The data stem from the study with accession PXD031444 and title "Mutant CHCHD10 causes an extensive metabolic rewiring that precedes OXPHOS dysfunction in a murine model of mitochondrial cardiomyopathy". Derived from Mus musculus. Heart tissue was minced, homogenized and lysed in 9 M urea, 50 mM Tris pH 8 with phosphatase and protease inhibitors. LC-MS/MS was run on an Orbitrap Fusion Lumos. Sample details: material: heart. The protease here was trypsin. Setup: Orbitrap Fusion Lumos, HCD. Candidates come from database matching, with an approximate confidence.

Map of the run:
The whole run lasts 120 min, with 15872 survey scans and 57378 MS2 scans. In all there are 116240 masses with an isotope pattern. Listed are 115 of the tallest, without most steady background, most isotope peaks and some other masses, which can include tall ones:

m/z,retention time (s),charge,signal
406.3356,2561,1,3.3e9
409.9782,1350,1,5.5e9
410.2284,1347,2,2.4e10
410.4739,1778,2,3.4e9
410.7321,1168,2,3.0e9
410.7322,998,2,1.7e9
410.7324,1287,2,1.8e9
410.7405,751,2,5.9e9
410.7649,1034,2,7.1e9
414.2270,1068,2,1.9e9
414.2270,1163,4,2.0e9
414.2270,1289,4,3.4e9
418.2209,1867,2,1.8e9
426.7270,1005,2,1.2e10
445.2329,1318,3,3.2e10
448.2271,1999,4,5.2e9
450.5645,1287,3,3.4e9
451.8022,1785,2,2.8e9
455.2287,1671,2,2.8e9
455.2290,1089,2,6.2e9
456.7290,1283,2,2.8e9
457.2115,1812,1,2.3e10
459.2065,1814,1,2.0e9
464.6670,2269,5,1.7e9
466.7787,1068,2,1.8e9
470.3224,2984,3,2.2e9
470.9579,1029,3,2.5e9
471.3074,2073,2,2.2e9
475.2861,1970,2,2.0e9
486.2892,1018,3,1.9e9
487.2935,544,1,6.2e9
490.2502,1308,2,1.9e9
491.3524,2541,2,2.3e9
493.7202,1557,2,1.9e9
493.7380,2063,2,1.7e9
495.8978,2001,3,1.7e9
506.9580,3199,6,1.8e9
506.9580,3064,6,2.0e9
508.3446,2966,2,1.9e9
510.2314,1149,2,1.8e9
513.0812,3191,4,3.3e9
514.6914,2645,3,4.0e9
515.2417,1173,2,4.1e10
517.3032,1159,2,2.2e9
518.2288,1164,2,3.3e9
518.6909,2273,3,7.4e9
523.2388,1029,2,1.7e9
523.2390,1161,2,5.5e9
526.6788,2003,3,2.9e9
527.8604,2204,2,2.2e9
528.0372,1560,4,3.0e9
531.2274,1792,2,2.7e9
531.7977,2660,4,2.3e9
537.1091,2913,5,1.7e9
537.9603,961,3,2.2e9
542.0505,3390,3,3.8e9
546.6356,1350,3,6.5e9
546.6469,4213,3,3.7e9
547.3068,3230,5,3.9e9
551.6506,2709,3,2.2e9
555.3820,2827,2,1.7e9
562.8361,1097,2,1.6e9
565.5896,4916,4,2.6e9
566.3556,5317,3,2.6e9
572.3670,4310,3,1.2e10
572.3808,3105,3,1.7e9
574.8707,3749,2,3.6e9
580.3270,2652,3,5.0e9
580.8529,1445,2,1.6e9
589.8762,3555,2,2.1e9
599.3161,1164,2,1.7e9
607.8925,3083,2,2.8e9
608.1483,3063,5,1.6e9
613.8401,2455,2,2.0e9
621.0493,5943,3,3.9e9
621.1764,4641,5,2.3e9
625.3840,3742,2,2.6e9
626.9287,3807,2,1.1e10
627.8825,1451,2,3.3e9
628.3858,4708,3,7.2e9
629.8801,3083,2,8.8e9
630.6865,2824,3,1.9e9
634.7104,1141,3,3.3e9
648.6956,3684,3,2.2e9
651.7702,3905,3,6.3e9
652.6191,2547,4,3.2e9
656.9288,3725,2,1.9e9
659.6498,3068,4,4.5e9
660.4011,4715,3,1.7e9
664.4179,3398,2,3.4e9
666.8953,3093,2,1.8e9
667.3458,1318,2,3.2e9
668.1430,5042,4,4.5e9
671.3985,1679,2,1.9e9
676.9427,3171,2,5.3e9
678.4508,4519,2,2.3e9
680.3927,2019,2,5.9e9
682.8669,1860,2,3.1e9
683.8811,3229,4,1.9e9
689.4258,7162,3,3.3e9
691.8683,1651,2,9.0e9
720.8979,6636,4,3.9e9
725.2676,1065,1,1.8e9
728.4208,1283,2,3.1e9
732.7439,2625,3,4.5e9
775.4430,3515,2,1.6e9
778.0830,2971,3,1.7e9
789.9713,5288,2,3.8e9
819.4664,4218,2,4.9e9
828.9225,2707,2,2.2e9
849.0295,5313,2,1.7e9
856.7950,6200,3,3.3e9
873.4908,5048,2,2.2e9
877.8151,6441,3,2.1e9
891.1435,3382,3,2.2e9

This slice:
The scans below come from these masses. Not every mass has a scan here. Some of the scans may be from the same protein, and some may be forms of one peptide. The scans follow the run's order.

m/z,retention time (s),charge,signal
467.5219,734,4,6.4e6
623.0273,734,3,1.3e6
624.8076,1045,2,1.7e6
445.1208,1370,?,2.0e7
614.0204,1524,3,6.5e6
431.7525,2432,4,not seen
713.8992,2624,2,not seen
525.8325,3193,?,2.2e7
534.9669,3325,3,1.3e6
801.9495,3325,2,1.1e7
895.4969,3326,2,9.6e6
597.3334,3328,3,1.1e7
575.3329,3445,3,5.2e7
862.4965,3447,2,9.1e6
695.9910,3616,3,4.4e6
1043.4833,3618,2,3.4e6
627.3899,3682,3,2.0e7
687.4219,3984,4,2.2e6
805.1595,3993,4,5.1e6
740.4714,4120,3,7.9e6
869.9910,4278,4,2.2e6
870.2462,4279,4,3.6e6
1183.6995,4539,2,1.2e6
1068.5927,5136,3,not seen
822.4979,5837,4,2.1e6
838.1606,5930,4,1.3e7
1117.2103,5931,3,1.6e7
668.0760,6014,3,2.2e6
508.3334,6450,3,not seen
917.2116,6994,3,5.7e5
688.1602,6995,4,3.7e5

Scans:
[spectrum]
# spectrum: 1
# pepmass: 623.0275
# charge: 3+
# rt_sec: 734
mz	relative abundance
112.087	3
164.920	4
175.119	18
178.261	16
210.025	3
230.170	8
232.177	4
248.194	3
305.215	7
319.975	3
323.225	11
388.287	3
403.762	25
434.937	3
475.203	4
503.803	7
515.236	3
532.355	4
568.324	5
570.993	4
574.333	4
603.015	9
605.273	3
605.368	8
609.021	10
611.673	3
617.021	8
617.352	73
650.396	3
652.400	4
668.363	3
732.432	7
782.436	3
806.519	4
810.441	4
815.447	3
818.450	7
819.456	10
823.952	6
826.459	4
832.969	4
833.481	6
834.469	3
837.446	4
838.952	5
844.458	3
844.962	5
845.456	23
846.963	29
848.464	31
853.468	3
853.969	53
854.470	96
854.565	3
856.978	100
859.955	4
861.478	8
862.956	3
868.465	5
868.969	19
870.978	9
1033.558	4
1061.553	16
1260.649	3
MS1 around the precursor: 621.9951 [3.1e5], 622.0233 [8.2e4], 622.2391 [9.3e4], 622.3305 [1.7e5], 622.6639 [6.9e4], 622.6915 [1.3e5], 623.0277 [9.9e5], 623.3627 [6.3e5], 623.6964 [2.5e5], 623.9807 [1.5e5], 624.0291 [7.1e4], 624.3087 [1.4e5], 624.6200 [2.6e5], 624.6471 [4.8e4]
Rank 1: [TMTpro]-ARAEEAEAQK[TMTpro]R
Assignment confidence: 0.99
Source protein: Plectin (Plec, Q9QXS1)
Labelled peaks: [(617.35, "parent-NH3+++"), (403.76, "y4++"), (175.12, "y1"), (1061.55, "b7"), (617.02, "parent-H2O+++"), (861.48, "b5"), (732.43, "b4"), (503.80, "y6++"), (305.22, "cleaved tag"), (833.48, "a5"), (568.32, "y7++"), (806.52, "y4"), (1033.56, "a7"), (532.36, "b2"), (1260.65, "b9"), (844.46, "b5-NH3"), (668.36, "y9++"), (112.09, "imm(R-NH3)")]

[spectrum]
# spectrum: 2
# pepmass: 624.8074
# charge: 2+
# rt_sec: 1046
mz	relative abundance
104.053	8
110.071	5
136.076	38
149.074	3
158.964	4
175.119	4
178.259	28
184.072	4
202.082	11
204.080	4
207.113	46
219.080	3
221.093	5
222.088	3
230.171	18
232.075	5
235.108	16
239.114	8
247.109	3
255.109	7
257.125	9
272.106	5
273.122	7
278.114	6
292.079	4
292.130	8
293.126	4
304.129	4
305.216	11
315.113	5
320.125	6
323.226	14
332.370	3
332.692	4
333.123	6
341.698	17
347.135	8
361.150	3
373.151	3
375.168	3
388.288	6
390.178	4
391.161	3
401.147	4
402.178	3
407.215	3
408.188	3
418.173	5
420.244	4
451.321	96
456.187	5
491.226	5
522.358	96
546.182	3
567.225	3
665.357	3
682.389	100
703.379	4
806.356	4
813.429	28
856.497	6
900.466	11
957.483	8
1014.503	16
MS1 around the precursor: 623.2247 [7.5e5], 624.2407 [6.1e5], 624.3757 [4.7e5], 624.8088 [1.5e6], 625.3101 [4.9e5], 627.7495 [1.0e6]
Rank 1: AYGGSMC[Carbamidomethyl]AK[TMTpro]
Assignment confidence: 0.99
Source protein: Large ribosomal subunit protein eL34 (Rpl34, Q9D1R9)
Labelled peaks: [(682.39, "y3"), (522.36, "y2"), (451.32, "y1"), (207.11, "a2"), (136.08, "imm(Y)"), (813.43, "y4"), (1014.50, "y7"), (235.11, "b2"), (202.08, "internal GGS"), (900.47, "y5"), (305.22, "cleaved tag"), (957.48, "y6"), (292.13, "b3"), (104.05, "imm(M)"), (278.11, "internal YGG"), (333.12, "internal GGSM"), (232.08, "internal C[Carbamidomethyl]A"), (418.17, "b5-H2O"), (221.09, "internal YG"), (184.07, "internal GGS-H2O"), (292.08, "internal MC[Carbamidomethyl]"), (204.08, "internal C[Carbamidomethyl]A-CO"), (665.36, "y3-NH3"), (219.08, "internal SM"), (567.23, "b6"), (407.22, "y4++")]

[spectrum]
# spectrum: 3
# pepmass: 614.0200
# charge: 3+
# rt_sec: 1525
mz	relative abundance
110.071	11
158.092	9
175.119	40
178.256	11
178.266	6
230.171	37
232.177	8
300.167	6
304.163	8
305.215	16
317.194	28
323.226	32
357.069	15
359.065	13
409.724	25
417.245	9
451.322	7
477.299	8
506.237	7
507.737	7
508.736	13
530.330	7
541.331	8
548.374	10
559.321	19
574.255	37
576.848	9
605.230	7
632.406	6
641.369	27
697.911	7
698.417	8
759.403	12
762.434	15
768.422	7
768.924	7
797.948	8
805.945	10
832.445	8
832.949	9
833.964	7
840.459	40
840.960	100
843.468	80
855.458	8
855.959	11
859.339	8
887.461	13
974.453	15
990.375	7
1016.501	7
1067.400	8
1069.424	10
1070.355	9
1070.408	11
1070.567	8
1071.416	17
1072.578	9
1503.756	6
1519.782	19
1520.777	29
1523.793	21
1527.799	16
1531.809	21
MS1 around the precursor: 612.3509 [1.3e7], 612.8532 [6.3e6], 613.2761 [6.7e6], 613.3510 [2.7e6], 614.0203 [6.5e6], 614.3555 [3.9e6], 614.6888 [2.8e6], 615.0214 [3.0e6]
Rank 1: [TMTpro]-SK[TMTpro]EQAELEAAR
Assignment confidence: 0.99
Source protein: Plectin (Plec, Q9QXS1)
Labelled peaks: [(175.12, "y1"), (317.19, "y3"), (641.37, "b6++"), (559.32, "y5"), (305.22, "cleaved tag"), (762.43, "b8++"), (887.46, "y8"), (759.40, "y7"), (158.09, "y1-NH3"), (576.85, "b5++"), (541.33, "b4++"), (797.95, "b9++"), (698.42, "b7++ M+1"), (477.30, "b3++"), (697.91, "b7++"), (1016.50, "y9"), (300.17, "y3-NH3")]

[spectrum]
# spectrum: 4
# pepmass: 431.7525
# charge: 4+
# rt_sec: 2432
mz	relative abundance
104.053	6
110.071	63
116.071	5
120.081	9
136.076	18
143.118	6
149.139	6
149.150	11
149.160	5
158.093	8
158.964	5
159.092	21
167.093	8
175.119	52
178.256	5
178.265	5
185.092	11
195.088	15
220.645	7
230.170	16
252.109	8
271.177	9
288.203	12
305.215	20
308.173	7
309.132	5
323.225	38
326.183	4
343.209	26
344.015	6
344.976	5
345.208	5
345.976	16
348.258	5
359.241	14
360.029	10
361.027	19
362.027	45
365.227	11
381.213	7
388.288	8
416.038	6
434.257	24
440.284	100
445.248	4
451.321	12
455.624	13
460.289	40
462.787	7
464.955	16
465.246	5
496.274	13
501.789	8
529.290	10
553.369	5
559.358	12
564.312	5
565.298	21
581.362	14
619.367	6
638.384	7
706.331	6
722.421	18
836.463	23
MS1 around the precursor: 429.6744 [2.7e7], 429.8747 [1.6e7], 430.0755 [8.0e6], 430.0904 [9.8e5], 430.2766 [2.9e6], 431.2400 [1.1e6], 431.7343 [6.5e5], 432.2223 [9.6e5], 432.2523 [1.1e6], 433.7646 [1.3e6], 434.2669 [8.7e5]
Rank 1: [TMTpro]-LYLGHNYVTAIR
Assignment confidence: 0.99
Source protein: Serotransferrin (Tf, Q921I1)
Labelled peaks: [(110.07, "imm(H)"), (175.12, "y1"), (460.29, "y4"), (836.46, "y7"), (305.22, "cleaved tag"), (722.42, "y6"), (136.08, "imm(Y)"), (581.36, "b2"), (359.24, "y3"), (559.36, "y5"), (288.20, "y2"), (271.18, "y2-NH3"), (158.09, "y1-NH3"), (501.79, "b6++"), (308.17, "internal LGH"), (553.37, "a2"), (309.13, "internal GHN")]

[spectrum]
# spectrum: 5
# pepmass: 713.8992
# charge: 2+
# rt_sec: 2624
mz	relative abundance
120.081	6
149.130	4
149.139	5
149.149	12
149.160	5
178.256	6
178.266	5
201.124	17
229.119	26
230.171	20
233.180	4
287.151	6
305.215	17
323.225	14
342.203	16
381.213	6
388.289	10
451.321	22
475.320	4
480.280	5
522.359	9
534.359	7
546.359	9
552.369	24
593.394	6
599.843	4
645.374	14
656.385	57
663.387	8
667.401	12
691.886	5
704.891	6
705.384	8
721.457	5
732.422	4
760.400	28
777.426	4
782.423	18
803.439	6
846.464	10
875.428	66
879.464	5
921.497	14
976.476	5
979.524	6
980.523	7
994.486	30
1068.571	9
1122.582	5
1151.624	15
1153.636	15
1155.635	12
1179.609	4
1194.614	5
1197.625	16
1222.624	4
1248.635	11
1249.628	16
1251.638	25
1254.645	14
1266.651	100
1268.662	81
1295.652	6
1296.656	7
Rank 1: DLLFRDDTK[TMTpro]
Assignment confidence: 0.99
Source protein: Serotransferrin (Tf, Q921I1)
Labelled peaks: [(875.43, "b7"), (656.39, "y8++"), (760.40, "b6"), (229.12, "b2"), (552.37, "y2"), (451.32, "y1"), (782.42, "y4"), (201.12, "a2"), (305.22, "cleaved tag"), (342.20, "b3"), (645.37, "b5"), (921.50, "y5-NH3"), (667.40, "y3"), (1068.57, "y6-NH3"), (705.38, "parent-NH3++"), (534.36, "y2-H2O"), (704.89, "parent-H2O++"), (120.08, "imm(F)"), (976.48, "b8"), (599.84, "y7++")]

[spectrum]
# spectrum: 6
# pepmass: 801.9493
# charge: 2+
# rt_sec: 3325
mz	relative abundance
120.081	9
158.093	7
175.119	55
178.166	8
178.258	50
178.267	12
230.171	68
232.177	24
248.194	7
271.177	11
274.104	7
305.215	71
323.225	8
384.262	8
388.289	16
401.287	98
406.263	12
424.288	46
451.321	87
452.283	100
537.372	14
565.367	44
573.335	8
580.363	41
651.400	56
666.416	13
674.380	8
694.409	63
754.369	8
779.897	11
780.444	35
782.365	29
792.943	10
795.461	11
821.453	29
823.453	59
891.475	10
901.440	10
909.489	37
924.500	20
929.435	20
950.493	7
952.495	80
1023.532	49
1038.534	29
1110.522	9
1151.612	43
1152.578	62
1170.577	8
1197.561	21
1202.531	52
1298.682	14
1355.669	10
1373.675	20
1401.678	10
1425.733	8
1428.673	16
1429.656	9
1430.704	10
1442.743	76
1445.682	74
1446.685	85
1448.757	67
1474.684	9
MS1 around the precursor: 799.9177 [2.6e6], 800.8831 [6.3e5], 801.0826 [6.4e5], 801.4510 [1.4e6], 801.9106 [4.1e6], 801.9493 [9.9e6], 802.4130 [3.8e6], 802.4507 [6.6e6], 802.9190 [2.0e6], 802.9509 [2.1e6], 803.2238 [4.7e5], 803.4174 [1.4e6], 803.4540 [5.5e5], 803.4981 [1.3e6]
Rank 1: [TMTpro]-FLEEEAEK[TMTpro]
Assignment confidence: 0.99
Source protein: Plectin (Plec, Q9QXS1)
Labelled peaks: [(452.28, "b1"), (451.32, "y1"), (952.50, "b5"), (305.22, "cleaved tag"), (694.41, "b3"), (1152.58, "b7"), (823.45, "b4"), (651.40, "y3"), (1023.53, "b6"), (424.29, "a1"), (565.37, "b2"), (1151.61, "y7"), (580.36, "y2"), (909.49, "y5"), (780.44, "y4"), (1038.53, "y6"), (924.50, "a5"), (537.37, "a2"), (666.42, "a3"), (795.46, "a4"), (792.94, "parent-H2O++"), (891.48, "y5-H2O"), (120.08, "imm(F)")]

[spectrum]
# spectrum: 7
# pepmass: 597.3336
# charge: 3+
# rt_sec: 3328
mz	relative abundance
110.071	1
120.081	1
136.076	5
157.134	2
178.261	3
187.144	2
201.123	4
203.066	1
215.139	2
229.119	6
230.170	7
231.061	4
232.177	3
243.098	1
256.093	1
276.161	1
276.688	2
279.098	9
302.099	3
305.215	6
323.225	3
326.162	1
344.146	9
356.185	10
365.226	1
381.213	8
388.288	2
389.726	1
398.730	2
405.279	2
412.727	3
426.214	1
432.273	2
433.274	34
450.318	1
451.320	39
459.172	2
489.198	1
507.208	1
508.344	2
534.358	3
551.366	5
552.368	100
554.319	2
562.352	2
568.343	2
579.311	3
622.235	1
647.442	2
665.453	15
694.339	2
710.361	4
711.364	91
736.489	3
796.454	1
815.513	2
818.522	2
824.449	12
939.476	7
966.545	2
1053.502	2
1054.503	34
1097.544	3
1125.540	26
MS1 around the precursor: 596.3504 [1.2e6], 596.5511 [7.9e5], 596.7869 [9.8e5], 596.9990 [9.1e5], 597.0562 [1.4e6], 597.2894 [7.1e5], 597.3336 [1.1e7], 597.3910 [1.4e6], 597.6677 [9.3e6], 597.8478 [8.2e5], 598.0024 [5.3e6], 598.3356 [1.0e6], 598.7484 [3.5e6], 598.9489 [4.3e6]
Rank 1: [TMTpro]-QYDIDDAITK[TMTpro]
Assignment confidence: 0.99
Source protein: Plectin (Plec, Q9QXS1)
Labelled peaks: [(552.37, "y2"), (711.36, "b3"), (451.32, "y1"), (1054.50, "b6"), (433.27, "b1"), (1125.54, "b7"), (665.45, "y3"), (824.45, "b4"), (344.15, "internal DID"), (279.10, "internal YD"), (939.48, "b5"), (229.12, "internal DI"), (305.22, "cleaved tag"), (136.08, "imm(Y)"), (231.06, "internal DD"), (201.12, "internal DI-CO"), (302.10, "internal DDA"), (579.31, "b2-NH3"), (534.36, "y2-H2O"), (736.49, "y4"), (1097.54, "a7"), (215.14, "internal IT"), (276.69, "y2++"), (405.28, "a1"), (459.17, "internal DIDD"), (694.34, "b3-NH3"), (568.34, "a2"), (647.44, "y3-H2O"), (187.14, "internal IT-CO"), (966.55, "y6"), (796.45, "a4"), (203.07, "internal DD-CO"), (507.21, "internal YDID")]

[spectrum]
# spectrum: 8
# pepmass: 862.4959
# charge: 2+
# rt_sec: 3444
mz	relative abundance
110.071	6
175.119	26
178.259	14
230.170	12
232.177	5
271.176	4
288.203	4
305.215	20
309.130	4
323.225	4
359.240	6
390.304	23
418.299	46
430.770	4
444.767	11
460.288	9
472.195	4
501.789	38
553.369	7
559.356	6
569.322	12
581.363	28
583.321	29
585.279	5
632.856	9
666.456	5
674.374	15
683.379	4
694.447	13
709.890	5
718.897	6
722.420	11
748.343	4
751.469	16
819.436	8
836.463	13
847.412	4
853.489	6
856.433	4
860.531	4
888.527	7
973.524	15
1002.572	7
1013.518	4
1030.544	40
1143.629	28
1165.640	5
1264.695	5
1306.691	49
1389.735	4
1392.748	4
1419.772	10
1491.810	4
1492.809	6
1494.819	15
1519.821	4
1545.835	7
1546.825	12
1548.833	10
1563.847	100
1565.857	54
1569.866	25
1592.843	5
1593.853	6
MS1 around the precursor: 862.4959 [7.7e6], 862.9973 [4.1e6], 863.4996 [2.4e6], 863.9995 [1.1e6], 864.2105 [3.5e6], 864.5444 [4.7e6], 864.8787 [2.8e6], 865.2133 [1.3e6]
Same neutral mass as scan 4, at another charge, but 17 min later. The peaks in common include scan 4's b6++, y1, y2, y3, y4, y5, y6 and y7.
Rank 1: [TMTpro]-LYLGHNYVTAIR
Assignment confidence: 0.99
Source protein: Serotransferrin (Tf, Q921I1)
Labelled peaks: [(1306.69, "y11"), (418.30, "b1"), (1030.54, "y9"), (501.79, "b6++"), (583.32, "b7++"), (581.36, "b2"), (1143.63, "y10"), (175.12, "y1"), (390.30, "a1"), (305.22, "cleaved tag"), (751.47, "b4"), (674.37, "b9-H2O++"), (973.52, "y8"), (836.46, "y7"), (694.45, "b3"), (722.42, "y6"), (1419.77, "b10-NH3"), (632.86, "b8++"), (460.29, "y4"), (819.44, "y7-NH3"), (888.53, "b5"), (1002.57, "b6"), (553.37, "a2"), (110.07, "imm(H)"), (853.49, "parent-H2O++"), (559.36, "y5"), (718.90, "b10++"), (359.24, "y3"), (1264.70, "b8"), (709.89, "b10-H2O++"), (666.46, "a3"), (1165.64, "b7"), (271.18, "y2-NH3"), (860.53, "a5"), (288.20, "y2"), (472.20, "internal GHNY"), (309.13, "internal GHN"), (683.38, "b9++"), (1013.52, "y9-NH3")]

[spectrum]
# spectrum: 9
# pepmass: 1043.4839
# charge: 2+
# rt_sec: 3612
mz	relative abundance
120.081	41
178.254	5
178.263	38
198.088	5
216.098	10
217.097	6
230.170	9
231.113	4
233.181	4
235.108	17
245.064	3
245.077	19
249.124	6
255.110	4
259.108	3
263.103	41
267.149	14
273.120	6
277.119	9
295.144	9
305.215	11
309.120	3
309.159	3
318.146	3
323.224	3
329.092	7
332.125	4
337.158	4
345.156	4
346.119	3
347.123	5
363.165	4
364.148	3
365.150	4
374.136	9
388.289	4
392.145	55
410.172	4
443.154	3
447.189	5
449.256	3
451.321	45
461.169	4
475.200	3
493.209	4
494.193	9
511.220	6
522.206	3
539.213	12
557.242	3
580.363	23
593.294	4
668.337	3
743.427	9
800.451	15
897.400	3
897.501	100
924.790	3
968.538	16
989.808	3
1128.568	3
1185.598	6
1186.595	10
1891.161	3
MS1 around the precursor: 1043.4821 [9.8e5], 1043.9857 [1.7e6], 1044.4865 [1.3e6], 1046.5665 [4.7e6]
Rank 1: FDEFFSQGC[Carbamidomethyl]APGYEK[TMTpro]
Assignment confidence: 0.99
Source protein: Serotransferrin (Tf, Q921I1)
Labelled peaks: [(897.50, "y5"), (392.15, "b3"), (451.32, "y1"), (120.08, "imm(F)"), (263.10, "b2"), (580.36, "y2"), (245.08, "internal DE"), (235.11, "a2"), (968.54, "y6"), (800.45, "y4"), (267.15, "internal FF-CO"), (539.21, "b4"), (305.22, "cleaved tag"), (216.10, "internal SQ"), (374.14, "b3-H2O"), (743.43, "y3"), (295.14, "internal FF"), (277.12, "internal EF"), (273.12, "internal SQG"), (1185.60, "y8"), (511.22, "a4"), (249.12, "internal EF-CO"), (447.19, "internal PGYE"), (198.09, "internal SQ-H2O"), (255.11, "internal SQG-H2O"), (593.29, "y8++"), (363.17, "internal FSQ"), (345.16, "internal FSQ-H2O"), (364.15, "a3"), (259.11, "internal EF-H2O"), (1128.57, "y7"), (318.15, "internal PGY"), (346.12, "internal QGC[Carbamidomethyl]")]

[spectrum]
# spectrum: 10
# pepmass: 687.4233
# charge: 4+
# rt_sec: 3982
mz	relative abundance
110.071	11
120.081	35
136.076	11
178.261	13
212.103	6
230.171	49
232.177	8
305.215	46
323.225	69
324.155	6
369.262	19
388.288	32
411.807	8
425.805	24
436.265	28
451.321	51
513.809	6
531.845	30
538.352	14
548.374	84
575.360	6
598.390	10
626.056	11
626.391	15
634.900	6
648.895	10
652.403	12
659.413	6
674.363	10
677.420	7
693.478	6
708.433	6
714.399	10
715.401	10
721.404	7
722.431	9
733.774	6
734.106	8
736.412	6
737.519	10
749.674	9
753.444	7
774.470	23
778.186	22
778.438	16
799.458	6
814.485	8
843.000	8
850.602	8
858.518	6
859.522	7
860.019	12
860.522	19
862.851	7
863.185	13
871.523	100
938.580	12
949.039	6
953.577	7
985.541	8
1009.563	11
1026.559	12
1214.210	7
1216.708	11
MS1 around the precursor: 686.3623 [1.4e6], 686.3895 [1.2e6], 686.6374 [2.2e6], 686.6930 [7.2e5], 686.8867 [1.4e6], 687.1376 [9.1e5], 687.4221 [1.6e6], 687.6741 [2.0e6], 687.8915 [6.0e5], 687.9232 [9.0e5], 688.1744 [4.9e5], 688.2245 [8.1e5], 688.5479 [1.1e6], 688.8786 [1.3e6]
Rank 1: [TMTpro]-K[TMTpro]LPDSFFK[TMTpro]PPEPK[TMTpro]
Assignment confidence: 0.99
Source protein: WW domain-containing protein (Yap1, Q3U046)
Labelled peaks: [(871.52, "y5"), (548.37, "y2"), (451.32, "y1"), (305.22, "cleaved tag"), (120.08, "imm(F)"), (531.85, "b4++"), (436.27, "y5++"), (425.81, "b2++"), (774.47, "y4"), (369.26, "b1++"), (626.39, "b8+++ M+1"), (938.58, "b8++"), (1026.56, "internal PDSFFK[TMTpro]"), (626.06, "b8+++"), (648.90, "b6++"), (737.52, "b1"), (722.43, "b7++"), (734.11, "b11+++ M+1"), (850.60, "b2"), (843.00, "y9++"), (814.49, "internal SFFK[TMTpro]"), (677.42, "y3"), (575.36, "b5++"), (324.16, "internal PPE"), (949.04, "y11++"), (733.77, "b11+++")]

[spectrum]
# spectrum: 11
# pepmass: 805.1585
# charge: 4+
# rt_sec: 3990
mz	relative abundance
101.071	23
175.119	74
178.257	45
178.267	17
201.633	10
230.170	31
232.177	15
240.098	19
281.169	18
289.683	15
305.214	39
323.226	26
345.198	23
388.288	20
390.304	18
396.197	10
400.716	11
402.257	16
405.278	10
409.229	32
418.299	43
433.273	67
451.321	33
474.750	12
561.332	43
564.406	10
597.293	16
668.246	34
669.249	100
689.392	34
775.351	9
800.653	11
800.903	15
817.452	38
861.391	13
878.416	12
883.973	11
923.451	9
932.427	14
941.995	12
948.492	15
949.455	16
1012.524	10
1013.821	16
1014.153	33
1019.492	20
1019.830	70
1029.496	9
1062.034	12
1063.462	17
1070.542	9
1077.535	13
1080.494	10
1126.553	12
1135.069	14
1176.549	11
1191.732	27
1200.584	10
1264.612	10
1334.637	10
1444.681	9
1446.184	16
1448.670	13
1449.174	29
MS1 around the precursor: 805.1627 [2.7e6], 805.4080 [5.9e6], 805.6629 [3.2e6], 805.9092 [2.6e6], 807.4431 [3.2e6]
Rank 1: [TMTpro]-QQQQMEQEK[TMTpro]QELMASMEEARR isolated at M+1
Assignment confidence: 0.99
Source protein: Plectin (Plec, Q9QXS1)
Labelled peaks: [(175.12, "y1"), (433.27, "b1"), (561.33, "b2"), (305.21, "cleaved tag"), (817.45, "b4"), (689.39, "b3"), (101.07, "imm(Q)"), (1063.46, "y9-NH3"), (949.46, "y8"), (597.29, "y10++"), (402.26, "y3"), (948.49, "b5"), (800.90, "parent-NH3++++ M+1"), (932.43, "y8-NH3"), (1135.07, "y16++"), (1077.54, "b6"), (861.39, "y7-NH3"), (1126.55, "y16-NH3++"), (878.42, "y7"), (942.00, "y13++"), (1062.03, "y15-NH3++"), (1176.55, "y10-NH3"), (883.97, "b9++"), (800.65, "parent-NH3++++"), (1264.61, "y18++"), (201.63, "y3++"), (1012.52, "b11++"), (1080.49, "y9"), (405.28, "a1"), (1200.58, "y17++"), (396.20, "y6++"), (1334.64, "b8"), (1070.54, "y15++")]

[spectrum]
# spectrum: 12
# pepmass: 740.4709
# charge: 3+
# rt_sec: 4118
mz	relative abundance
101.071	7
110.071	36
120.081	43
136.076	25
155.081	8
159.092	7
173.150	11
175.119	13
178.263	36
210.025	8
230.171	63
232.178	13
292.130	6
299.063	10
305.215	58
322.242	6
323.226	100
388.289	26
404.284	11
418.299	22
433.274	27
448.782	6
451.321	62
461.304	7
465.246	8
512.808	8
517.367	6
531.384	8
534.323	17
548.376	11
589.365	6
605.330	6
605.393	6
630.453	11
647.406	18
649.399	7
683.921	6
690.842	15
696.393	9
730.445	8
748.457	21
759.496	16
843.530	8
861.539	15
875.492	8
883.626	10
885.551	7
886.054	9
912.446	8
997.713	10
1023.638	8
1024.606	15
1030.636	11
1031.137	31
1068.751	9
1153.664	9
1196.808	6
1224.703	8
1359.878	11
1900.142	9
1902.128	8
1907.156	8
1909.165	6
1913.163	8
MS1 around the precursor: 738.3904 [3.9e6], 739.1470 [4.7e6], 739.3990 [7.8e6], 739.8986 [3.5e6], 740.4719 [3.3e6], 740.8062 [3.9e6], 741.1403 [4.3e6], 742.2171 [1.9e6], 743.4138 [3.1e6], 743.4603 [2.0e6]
Rank 1: [TMTpro]-QTLTIYQALK[TMTpro]K[TMTpro]
Assignment confidence: 0.99
Source protein: Plectin (Plec, Q9QXS1)
Labelled peaks: [(451.32, "y1"), (305.22, "cleaved tag"), (433.27, "b1"), (136.08, "imm(Y)"), (748.46, "b4"), (647.41, "b3"), (534.32, "b2"), (861.54, "b5"), (1024.61, "b6"), (883.63, "y2"), (886.05, "y10-NH3++ M+1"), (730.45, "b4-H2O"), (101.07, "imm(Q)"), (885.55, "y10-NH3++")]

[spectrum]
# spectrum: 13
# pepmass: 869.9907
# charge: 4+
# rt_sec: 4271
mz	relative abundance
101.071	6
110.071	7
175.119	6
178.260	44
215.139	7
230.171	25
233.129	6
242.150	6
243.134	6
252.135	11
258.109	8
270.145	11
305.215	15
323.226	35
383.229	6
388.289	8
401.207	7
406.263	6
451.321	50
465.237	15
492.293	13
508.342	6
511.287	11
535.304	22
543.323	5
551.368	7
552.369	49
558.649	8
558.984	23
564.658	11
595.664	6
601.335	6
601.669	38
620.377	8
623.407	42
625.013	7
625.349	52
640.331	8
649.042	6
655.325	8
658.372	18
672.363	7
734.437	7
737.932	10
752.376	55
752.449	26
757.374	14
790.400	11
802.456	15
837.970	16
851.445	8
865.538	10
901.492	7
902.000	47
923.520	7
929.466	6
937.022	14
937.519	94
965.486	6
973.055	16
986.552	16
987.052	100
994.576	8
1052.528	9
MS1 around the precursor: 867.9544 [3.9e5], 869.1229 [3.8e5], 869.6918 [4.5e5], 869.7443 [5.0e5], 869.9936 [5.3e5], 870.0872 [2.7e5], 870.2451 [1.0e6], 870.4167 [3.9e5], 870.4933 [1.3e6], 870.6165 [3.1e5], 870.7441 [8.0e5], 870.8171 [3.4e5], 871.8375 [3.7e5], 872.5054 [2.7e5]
Rank 1: [TMTpro]-THEEQLK[TMTpro]EAQAVPATLQELEATK[TMTpro]
Assignment confidence: 0.99
Source protein: Plectin (Plec, Q9QXS1)
Labelled peaks: [(987.05, "b12++"), (937.52, "b11++"), (625.35, "b11+++"), (451.32, "y1"), (552.37, "y2"), (902.00, "b10++"), (623.41, "y3"), (601.67, "b10+++"), (752.45, "y4"), (558.98, "b9+++"), (535.30, "b8+++"), (658.37, "b12+++"), (837.97, "b9++"), (305.22, "cleaved tag"), (465.24, "b5++"), (802.46, "b8++"), (492.29, "b7+++"), (511.29, "internal PATLQ"), (252.14, "internal PAT-H2O"), (270.15, "internal PAT"), (865.54, "y5"), (737.93, "b7++"), (258.11, "internal EQ"), (994.58, "y6"), (640.33, "internal PATLQE"), (734.44, "y4-H2O"), (215.14, "internal TL"), (110.07, "imm(H)"), (672.36, "b3"), (401.21, "b4++"), (929.47, "b5"), (383.23, "internal PATL"), (101.07, "imm(Q)"), (242.15, "internal QL"), (243.13, "internal EL"), (406.26, "b1"), (543.32, "b2")]

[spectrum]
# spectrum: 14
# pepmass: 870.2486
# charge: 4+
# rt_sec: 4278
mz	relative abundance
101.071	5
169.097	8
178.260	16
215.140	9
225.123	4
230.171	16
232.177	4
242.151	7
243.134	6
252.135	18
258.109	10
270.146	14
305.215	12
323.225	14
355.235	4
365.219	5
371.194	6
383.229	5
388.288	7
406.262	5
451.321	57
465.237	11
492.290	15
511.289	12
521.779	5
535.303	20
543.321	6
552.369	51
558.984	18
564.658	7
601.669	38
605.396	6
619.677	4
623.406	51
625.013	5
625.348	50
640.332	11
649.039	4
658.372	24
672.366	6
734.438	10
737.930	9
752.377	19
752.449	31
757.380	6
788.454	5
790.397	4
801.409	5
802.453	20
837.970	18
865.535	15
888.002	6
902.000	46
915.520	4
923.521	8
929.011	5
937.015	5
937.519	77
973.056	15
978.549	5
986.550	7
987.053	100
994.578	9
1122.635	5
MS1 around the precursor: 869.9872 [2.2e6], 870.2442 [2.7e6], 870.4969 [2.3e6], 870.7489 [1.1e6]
Against scan 13, the neutral mass is about 1.03 Da heavier. The peaks in common include scan 13's b12++, b12+++, y1, y2, y3, y4, y5 and y6.
Rank 1: [TMTpro]-THEEQLK[TMTpro]EAQAVPATLQ[Deamidated]ELEATK[TMTpro]
Assignment confidence: 0.85
Source protein: Plectin (Plec, Q9QXS1)
Labelled peaks: [(987.05, "b12++"), (937.52, "b11++"), (451.32, "y1"), (552.37, "y2"), (623.41, "y3"), (625.35, "b11+++"), (902.00, "b10++"), (601.67, "b10+++"), (752.45, "y4"), (658.37, "b12+++"), (535.30, "b8+++"), (802.45, "b8++"), (558.98, "b9+++"), (252.14, "internal PAT-H2O"), (837.97, "b9++"), (865.54, "y5"), (492.29, "b7+++"), (270.15, "internal PAT"), (305.22, "cleaved tag"), (465.24, "b5++"), (734.44, "y4-H2O"), (258.11, "internal EQ"), (737.93, "b7++"), (994.58, "y6"), (215.14, "internal TL"), (169.10, "internal PA"), (242.15, "internal QL"), (605.40, "y3-H2O"), (543.32, "b2"), (371.19, "internal EQL"), (243.13, "internal LQ[Deamidated]"), (672.37, "b3"), (801.41, "b4"), (383.23, "internal PATL"), (406.26, "b1"), (521.78, "b6++"), (101.07, "imm(Q)"), (929.01, "b11-NH3++"), (978.55, "b12-NH3++")]

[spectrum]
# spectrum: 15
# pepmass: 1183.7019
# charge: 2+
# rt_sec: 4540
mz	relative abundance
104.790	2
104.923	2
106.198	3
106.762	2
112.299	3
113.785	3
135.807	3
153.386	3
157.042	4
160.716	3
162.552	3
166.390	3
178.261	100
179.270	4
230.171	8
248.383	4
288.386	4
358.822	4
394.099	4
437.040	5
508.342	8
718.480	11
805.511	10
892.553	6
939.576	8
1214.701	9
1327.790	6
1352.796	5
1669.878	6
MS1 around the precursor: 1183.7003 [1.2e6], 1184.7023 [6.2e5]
Rank 1: [TMTpro]-SK[TMTpro]DFQLFSSPLGK[TMTpro]
Assignment confidence: 0.99
Source protein: Serotransferrin (Tf, Q921I1)
Labelled peaks: [(718.48, "y4"), (805.51, "y5"), (1214.70, "b5"), (508.34, "y2"), (939.58, "b3"), (1327.79, "b6")]

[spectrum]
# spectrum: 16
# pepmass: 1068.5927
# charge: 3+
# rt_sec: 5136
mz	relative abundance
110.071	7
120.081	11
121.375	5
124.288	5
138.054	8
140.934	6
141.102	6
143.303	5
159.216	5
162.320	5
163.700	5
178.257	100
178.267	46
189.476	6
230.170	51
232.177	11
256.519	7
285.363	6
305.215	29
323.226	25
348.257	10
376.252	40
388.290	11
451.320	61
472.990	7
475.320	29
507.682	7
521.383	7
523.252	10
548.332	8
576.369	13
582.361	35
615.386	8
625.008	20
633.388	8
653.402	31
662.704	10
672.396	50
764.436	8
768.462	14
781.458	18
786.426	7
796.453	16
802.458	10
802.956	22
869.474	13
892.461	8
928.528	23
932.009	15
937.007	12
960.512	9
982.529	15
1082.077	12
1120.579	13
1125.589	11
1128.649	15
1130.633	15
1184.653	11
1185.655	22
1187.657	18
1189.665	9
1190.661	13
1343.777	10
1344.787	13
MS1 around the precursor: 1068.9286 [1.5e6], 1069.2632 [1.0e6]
Rank 1: [TMTpro]-AVTGYK[TMTpro]DPYSGNTISLFQAMK[TMTpro]
Assignment confidence: 0.99
Source protein: Plectin (Plec, Q9QXS1)
Labelled peaks: [(451.32, "y1"), (672.40, "b7++"), (376.25, "b1"), (582.36, "y2"), (653.40, "y3"), (475.32, "b2"), (305.22, "cleaved tag"), (928.53, "y5"), (781.46, "y4"), (796.45, "b5"), (1128.65, "y7"), (768.46, "a5"), (1344.79, "b7 M+1"), (576.37, "b3"), (1082.08, "b15++"), (120.08, "imm(F)"), (1343.78, "b7"), (802.46, "b9++"), (348.26, "a1"), (633.39, "b4"), (615.39, "b4-H2O"), (764.44, "y4-NH3")]

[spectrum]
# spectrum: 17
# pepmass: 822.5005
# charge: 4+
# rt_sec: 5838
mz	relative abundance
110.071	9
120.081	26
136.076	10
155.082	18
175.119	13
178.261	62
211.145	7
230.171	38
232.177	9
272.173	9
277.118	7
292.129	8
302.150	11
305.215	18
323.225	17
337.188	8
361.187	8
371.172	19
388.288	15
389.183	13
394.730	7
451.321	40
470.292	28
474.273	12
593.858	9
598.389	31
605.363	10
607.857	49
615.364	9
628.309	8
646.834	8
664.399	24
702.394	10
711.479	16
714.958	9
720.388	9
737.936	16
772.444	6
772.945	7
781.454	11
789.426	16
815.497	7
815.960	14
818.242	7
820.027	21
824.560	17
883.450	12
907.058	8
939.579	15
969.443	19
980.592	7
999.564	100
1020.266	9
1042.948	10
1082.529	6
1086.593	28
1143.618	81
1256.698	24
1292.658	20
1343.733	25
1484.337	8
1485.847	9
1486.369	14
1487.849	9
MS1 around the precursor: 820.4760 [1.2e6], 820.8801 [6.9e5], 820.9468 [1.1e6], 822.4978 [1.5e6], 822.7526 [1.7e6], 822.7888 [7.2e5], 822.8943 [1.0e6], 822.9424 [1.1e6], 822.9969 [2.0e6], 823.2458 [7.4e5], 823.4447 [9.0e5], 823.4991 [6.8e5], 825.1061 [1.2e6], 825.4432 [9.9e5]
Rank 1: [TMTpro]-SK[TMTpro]DFQLFSSPLGK[TMTpro]DLLFK[TMTpro]
Assignment confidence: 0.90
Source protein: Serotransferrin (Tf, Q921I1)
Labelled peaks: [(607.86, "b5++"), (451.32, "y1"), (598.39, "y2"), (470.29, "b3++"), (120.08, "imm(F)"), (664.40, "b6++"), (820.03, "y9++"), (305.22, "cleaved tag"), (824.56, "b2"), (711.48, "y3"), (737.94, "b7++"), (939.58, "b3"), (815.96, "b9-H2O++"), (781.45, "b8++"), (605.36, "internal GK[TMTpro]D"), (714.96, "y7++"), (907.06, "y11++"), (772.95, "b8-NH3++"), (818.24, "parent-NH3++++"), (815.50, "internal PLGK[TMTpro]D"), (980.59, "y12++"), (772.44, "b8-H2O++")]

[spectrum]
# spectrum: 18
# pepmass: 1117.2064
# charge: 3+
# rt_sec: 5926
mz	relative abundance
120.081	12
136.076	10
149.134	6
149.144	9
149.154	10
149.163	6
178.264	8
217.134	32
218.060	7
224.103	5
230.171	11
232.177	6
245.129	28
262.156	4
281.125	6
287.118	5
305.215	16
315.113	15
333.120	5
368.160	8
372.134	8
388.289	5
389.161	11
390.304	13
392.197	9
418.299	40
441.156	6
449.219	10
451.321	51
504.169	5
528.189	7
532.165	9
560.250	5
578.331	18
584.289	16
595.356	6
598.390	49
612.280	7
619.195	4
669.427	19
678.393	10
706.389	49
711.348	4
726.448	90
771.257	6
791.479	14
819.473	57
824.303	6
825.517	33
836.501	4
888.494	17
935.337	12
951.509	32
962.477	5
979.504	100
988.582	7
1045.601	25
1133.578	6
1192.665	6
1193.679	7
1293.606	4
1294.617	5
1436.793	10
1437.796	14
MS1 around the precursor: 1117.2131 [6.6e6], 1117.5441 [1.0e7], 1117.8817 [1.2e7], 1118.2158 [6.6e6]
Rank 1: [TMTpro]-LC[Carbamidomethyl]QLC[Carbamidomethyl]PGC[Carbamidomethyl]GC[Carbamidomethyl]SSTQPFFGYVGAFK[TMTpro]
Assignment confidence: 0.99
Source protein: Serotransferrin (Tf, Q921I1)
Labelled peaks: [(979.50, "b5"), (726.45, "y4"), (819.47, "b4"), (451.32, "y1"), (706.39, "b3"), (598.39, "y2"), (418.30, "b1"), (825.52, "y5"), (217.13, "internal PF-CO"), (951.51, "a5"), (245.13, "internal PF"), (1045.60, "y7"), (669.43, "y3"), (578.33, "b2"), (305.22, "cleaved tag"), (315.11, "internal C[Carbamidomethyl]PG"), (1437.80, "y10 M+1"), (791.48, "a4"), (390.30, "a1"), (120.08, "imm(F)"), (449.22, "internal PFFG"), (678.39, "a3"), (1436.79, "y10"), (136.08, "imm(Y)"), (532.17, "internal PGC[Carbamidomethyl]GC[Carbamidomethyl]"), (392.20, "internal PFF"), (372.13, "internal PGC[Carbamidomethyl]G"), (368.16, "internal FGY"), (218.06, "internal GC[Carbamidomethyl]"), (612.28, "internal PFFGY"), (988.58, "y6"), (1193.68, "y8 M+1"), (1133.58, "b7"), (1192.67, "y8"), (1294.62, "b8 M+1"), (962.48, "b5-NH3"), (1293.61, "b8"), (619.20, "internal PGC[Carbamidomethyl]GC[Carbamidomethyl]S"), (711.35, "internal PFFGYV")]

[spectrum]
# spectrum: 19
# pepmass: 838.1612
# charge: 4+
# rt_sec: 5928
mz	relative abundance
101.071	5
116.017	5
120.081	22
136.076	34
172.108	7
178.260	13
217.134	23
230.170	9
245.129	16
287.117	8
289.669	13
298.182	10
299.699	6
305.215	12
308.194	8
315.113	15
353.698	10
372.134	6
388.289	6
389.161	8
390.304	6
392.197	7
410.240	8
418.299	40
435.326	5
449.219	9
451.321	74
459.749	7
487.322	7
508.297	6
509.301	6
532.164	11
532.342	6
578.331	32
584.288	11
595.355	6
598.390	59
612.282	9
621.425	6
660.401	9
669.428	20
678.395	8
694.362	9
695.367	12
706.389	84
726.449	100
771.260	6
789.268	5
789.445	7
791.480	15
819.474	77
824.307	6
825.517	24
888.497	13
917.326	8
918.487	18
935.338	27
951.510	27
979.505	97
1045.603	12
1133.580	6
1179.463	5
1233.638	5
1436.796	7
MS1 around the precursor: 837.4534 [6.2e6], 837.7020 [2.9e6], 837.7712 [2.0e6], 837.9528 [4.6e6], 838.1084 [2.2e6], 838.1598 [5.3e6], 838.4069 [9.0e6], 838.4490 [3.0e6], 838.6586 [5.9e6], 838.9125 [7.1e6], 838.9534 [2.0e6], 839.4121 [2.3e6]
Same neutral mass as scan 18, at another charge and at about the same time. Recurring here: scan 18's b7, y1, y2, y3, y4, y5, y7 and y10.
Rank 1: [TMTpro]-LC[Carbamidomethyl]QLC[Carbamidomethyl]PGC[Carbamidomethyl]GC[Carbamidomethyl]SSTQPFFGYVGAFK[TMTpro]
Assignment confidence: 0.99
Source protein: Serotransferrin (Tf, Q921I1)
Labelled peaks: [(726.45, "y4"), (979.51, "b5"), (706.39, "b3"), (819.47, "b4"), (451.32, "y1"), (598.39, "y2"), (418.30, "b1"), (136.08, "imm(Y)"), (578.33, "b2"), (951.51, "a5"), (825.52, "y5"), (217.13, "internal PF-CO"), (120.08, "imm(F)"), (669.43, "y3"), (245.13, "internal PF"), (315.11, "internal C[Carbamidomethyl]PG"), (791.48, "a4"), (1045.60, "y7"), (305.22, "cleaved tag"), (532.16, "internal PGC[Carbamidomethyl]GC[Carbamidomethyl]"), (449.22, "internal PFFG"), (612.28, "internal PFFGY"), (678.40, "a3"), (392.20, "internal PFF"), (1436.80, "y10"), (1133.58, "b7"), (390.30, "a1"), (299.70, "y2++"), (372.13, "internal PGC[Carbamidomethyl]G"), (101.07, "imm(Q)")]

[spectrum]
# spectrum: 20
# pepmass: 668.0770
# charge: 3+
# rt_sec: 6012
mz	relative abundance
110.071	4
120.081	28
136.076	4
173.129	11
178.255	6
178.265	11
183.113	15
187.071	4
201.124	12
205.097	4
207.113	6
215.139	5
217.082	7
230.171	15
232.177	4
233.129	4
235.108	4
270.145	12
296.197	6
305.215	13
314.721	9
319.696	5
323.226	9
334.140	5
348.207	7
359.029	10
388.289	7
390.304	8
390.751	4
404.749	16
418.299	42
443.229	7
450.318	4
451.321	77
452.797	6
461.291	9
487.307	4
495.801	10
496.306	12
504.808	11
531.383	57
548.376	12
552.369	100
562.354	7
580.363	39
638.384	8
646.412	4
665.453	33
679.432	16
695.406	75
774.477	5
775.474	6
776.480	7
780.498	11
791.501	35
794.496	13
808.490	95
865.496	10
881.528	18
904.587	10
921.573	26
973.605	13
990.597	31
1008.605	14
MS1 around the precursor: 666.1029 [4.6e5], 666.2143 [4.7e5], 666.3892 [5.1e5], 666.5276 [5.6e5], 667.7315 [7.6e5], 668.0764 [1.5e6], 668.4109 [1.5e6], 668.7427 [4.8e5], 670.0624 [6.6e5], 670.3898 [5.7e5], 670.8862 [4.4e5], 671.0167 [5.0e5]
Rank 1: [TMTpro]-IYGGILSLSEITK[TMTpro]
Assignment confidence: 0.99
Source protein: Plasma kallikrein (Klkb1, P26262)
Labelled peaks: [(552.37, "y2"), (808.49, "b5"), (451.32, "y1"), (695.41, "b4"), (418.30, "b1"), (665.45, "y3"), (990.60, "b7-H2O"), (921.57, "b6"), (881.53, "y5"), (183.11, "internal LS-H2O"), (1008.61, "b7"), (794.50, "y4"), (305.22, "cleaved tag"), (201.12, "internal LS"), (780.50, "a5"), (173.13, "internal LS-CO"), (390.30, "a1"), (638.38, "b3"), (217.08, "internal SE"), (776.48, "y4-H2O"), (215.14, "internal IT"), (136.08, "imm(Y)")]

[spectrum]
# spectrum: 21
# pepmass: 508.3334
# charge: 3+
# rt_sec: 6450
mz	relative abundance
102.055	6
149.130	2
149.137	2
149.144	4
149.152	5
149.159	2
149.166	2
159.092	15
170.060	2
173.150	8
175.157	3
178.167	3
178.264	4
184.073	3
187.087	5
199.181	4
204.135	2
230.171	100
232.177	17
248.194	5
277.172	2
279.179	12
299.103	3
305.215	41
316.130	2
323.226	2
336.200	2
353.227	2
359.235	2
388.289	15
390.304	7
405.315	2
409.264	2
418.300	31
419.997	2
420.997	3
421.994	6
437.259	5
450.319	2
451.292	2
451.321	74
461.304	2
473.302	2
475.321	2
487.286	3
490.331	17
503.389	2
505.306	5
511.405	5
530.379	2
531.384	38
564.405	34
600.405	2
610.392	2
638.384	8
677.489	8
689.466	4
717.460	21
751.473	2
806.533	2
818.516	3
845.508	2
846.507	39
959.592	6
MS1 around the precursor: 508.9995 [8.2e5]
Rank 1: [TMTpro]-IIWELIK[TMTpro]
Assignment confidence: 0.50
Alternative assignments: [TMTpro]-LIWEILK[TMTpro] 0.50
These differ only by I and L, which have the same mass.
Source protein: Serotransferrin (Tf, Q921I1) (or a close relative)
Labelled peaks under the best match: [(451.32, "y1"), (305.22, "cleaved tag"), (846.51, "b4"), (531.38, "b2"), (564.41, "y2"), (418.30, "b1"), (717.46, "b3"), (159.09, "imm(W)"), (677.49, "y3"), (390.30, "a1"), (959.59, "b5"), (102.06, "imm(E)"), (689.47, "a3"), (818.52, "a4"), (316.13, "internal WE"), (806.53, "y4"), (503.39, "a2")]

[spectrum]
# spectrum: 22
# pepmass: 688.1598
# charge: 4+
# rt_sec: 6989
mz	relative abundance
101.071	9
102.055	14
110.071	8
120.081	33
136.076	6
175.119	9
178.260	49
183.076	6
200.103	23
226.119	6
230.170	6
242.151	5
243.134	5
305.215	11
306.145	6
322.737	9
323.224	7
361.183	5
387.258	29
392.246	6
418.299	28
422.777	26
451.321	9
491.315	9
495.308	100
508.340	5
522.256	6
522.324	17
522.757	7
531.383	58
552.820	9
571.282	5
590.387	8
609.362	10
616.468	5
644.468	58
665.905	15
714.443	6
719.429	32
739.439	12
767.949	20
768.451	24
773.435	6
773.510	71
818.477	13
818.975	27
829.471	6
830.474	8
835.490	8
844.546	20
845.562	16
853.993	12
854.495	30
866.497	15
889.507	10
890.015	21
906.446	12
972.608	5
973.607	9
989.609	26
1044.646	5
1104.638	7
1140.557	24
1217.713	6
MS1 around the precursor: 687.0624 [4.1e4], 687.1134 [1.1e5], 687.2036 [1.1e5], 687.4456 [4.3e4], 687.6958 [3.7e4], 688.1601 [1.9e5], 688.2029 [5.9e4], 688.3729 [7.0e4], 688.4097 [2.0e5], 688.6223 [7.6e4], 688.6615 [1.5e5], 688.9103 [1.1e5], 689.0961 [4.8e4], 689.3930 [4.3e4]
Rank 1: [TMTpro]-LLLEAQAATGFLLDPVK[TMTpro]GER
Assignment confidence: 0.99
Source protein: Plectin (Plec, Q9QXS1)
Labelled peaks: [(495.31, "y6++"), (773.51, "b4"), (531.38, "b2"), (644.47, "b3"), (120.08, "imm(F)"), (418.30, "b1"), (989.61, "y6"), (768.45, "y11++ M+1"), (200.10, "internal AQ"), (890.02, "y14++ M+1"), (844.55, "b5"), (767.95, "y11++"), (665.91, "y9++"), (102.06, "imm(E)"), (818.48, "y12++"), (739.44, "y10++"), (853.99, "y13++"), (305.22, "cleaved tag"), (889.51, "y14++"), (609.36, "y8++"), (552.82, "y7++"), (175.12, "y1"), (101.07, "imm(Q)"), (1104.64, "y7"), (1217.71, "y8"), (306.15, "internal TGF"), (243.13, "internal LE"), (616.47, "a3"), (972.61, "b6"), (361.18, "y3")]

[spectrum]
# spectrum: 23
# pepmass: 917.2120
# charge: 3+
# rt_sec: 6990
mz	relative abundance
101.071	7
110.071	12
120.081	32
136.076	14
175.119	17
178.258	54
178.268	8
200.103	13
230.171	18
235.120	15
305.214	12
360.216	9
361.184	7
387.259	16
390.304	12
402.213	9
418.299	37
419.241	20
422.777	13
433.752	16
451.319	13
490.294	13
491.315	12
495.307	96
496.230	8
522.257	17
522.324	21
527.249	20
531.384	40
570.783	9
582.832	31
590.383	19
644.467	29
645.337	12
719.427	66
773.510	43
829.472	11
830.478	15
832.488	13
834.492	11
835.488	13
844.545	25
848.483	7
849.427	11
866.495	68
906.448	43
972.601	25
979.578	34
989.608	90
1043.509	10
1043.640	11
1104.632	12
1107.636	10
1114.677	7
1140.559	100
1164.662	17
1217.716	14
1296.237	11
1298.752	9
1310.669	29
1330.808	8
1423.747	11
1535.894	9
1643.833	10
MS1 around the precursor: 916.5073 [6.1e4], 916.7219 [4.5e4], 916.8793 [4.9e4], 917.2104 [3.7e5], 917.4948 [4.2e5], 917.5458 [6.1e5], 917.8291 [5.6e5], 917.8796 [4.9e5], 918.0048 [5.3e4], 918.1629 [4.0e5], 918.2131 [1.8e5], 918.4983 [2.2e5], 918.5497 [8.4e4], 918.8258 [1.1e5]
Same neutral mass as scan 22, at another charge and at about the same time. Shared peaks include that scan's b5, b6, y1, y3, y6, y6++, y7 and y8.
Rank 1: [TMTpro]-LLLEAQAATGFLLDPVK[TMTpro]GER
Assignment confidence: 0.99
Source protein: Plectin (Plec, Q9QXS1)
Labelled peaks: [(495.31, "y6++"), (989.61, "y6"), (773.51, "b4"), (531.38, "b2"), (418.30, "b1"), (120.08, "imm(F)"), (644.47, "b3"), (844.55, "b5"), (972.60, "b6"), (175.12, "y1"), (1217.72, "y8"), (305.21, "cleaved tag"), (390.30, "a1"), (1104.63, "y7"), (1043.64, "b7"), (1330.81, "y9"), (361.18, "y3"), (101.07, "imm(Q)"), (1114.68, "b8")]

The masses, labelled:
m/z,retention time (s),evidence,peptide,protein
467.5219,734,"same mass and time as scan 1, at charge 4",[TMTpro]-ARAEEAEAQK[TMTpro]R,Plec
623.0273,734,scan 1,[TMTpro]-ARAEEAEAQK[TMTpro]R,Plec
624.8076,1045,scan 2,AYGGSMC[Carbamidomethyl]AK[TMTpro],Rpl34
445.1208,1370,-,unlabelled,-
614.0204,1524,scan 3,[TMTpro]-SK[TMTpro]EQAELEAAR,Plec
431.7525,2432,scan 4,[TMTpro]-LYLGHNYVTAIR,Tf
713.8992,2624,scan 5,DLLFRDDTK[TMTpro],Tf
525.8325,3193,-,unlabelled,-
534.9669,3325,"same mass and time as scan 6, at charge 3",[TMTpro]-FLEEEAEK[TMTpro],Plec
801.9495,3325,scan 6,[TMTpro]-FLEEEAEK[TMTpro],Plec
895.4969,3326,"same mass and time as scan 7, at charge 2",[TMTpro]-QYDIDDAITK[TMTpro],Plec
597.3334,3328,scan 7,[TMTpro]-QYDIDDAITK[TMTpro],Plec
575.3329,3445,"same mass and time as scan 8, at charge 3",[TMTpro]-LYLGHNYVTAIR,Tf
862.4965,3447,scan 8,[TMTpro]-LYLGHNYVTAIR,Tf
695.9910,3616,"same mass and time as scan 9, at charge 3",FDEFFSQGC[Carbamidomethyl]APGYEK[TMTpro],Tf
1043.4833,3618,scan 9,FDEFFSQGC[Carbamidomethyl]APGYEK[TMTpro],Tf
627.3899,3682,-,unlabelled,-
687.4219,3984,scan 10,[TMTpro]-K[TMTpro]LPDSFFK[TMTpro]PPEPK[TMTpro],Yap1
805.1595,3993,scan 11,[TMTpro]-QQQQMEQEK[TMTpro]QELMASMEEARR isolated at M+1,Plec
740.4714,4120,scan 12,[TMTpro]-QTLTIYQALK[TMTpro]K[TMTpro],Plec
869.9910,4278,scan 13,[TMTpro]-THEEQLK[TMTpro]EAQAVPATLQELEATK[TMTpro],Plec
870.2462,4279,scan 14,[TMTpro]-THEEQLK[TMTpro]EAQAVPATLQ[Deamidated]ELEATK[TMTpro],Plec
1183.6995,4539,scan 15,[TMTpro]-SK[TMTpro]DFQLFSSPLGK[TMTpro],Tf
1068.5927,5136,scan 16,[TMTpro]-AVTGYK[TMTpro]DPYSGNTISLFQAMK[TMTpro],Plec
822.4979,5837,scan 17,[TMTpro]-SK[TMTpro]DFQLFSSPLGK[TMTpro]DLLFK[TMTpro],Tf
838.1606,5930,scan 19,[TMTpro]-LC[Carbamidomethyl]QLC[Carbamidomethyl]PGC[Carbamidomethyl]GC[Carbamidomethyl]SSTQPFFGYVGAFK[TMTpro],Tf
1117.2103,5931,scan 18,[TMTpro]-LC[Carbamidomethyl]QLC[Carbamidomethyl]PGC[Carbamidomethyl]GC[Carbamidomethyl]SSTQPFFGYVGAFK[TMTpro],Tf
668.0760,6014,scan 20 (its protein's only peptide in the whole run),[TMTpro]-IYGGILSLSEITK[TMTpro],Klkb1 (rests on one peptide)
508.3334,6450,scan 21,[TMTpro]-IIWELIK[TMTpro] (I or L uncertain),Tf (or a close relative)
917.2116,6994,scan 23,[TMTpro]-LLLEAQAATGFLLDPVK[TMTpro]GER,Plec
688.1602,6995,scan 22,[TMTpro]-LLLEAQAATGFLLDPVK[TMTpro]GER,Plec

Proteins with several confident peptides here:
- Scans 1, 3, 6, 7, 11, 12, 13, 14, 16, 22 and 23: 9 peptides of Plectin (Plec, Q9QXS1). These scans cover residues 1252-1274, 1625-1635, 2106-2116, 2410-2417, 2682-2702, 3576-3596, 3846-3856, 3866-3885 and 4346-4355 of its 4691 residues.
- Scans 4, 5, 8, 9, 15, 17, 18, 19 and 21: 7 peptides of Serotransferrin (Tf, Q921I1). These scans cover residues 189-212, 281-287, 298-315, 332-343, 498-512 and 646-654 of its 697 residues. 1 of the peptides could also come from a close relative.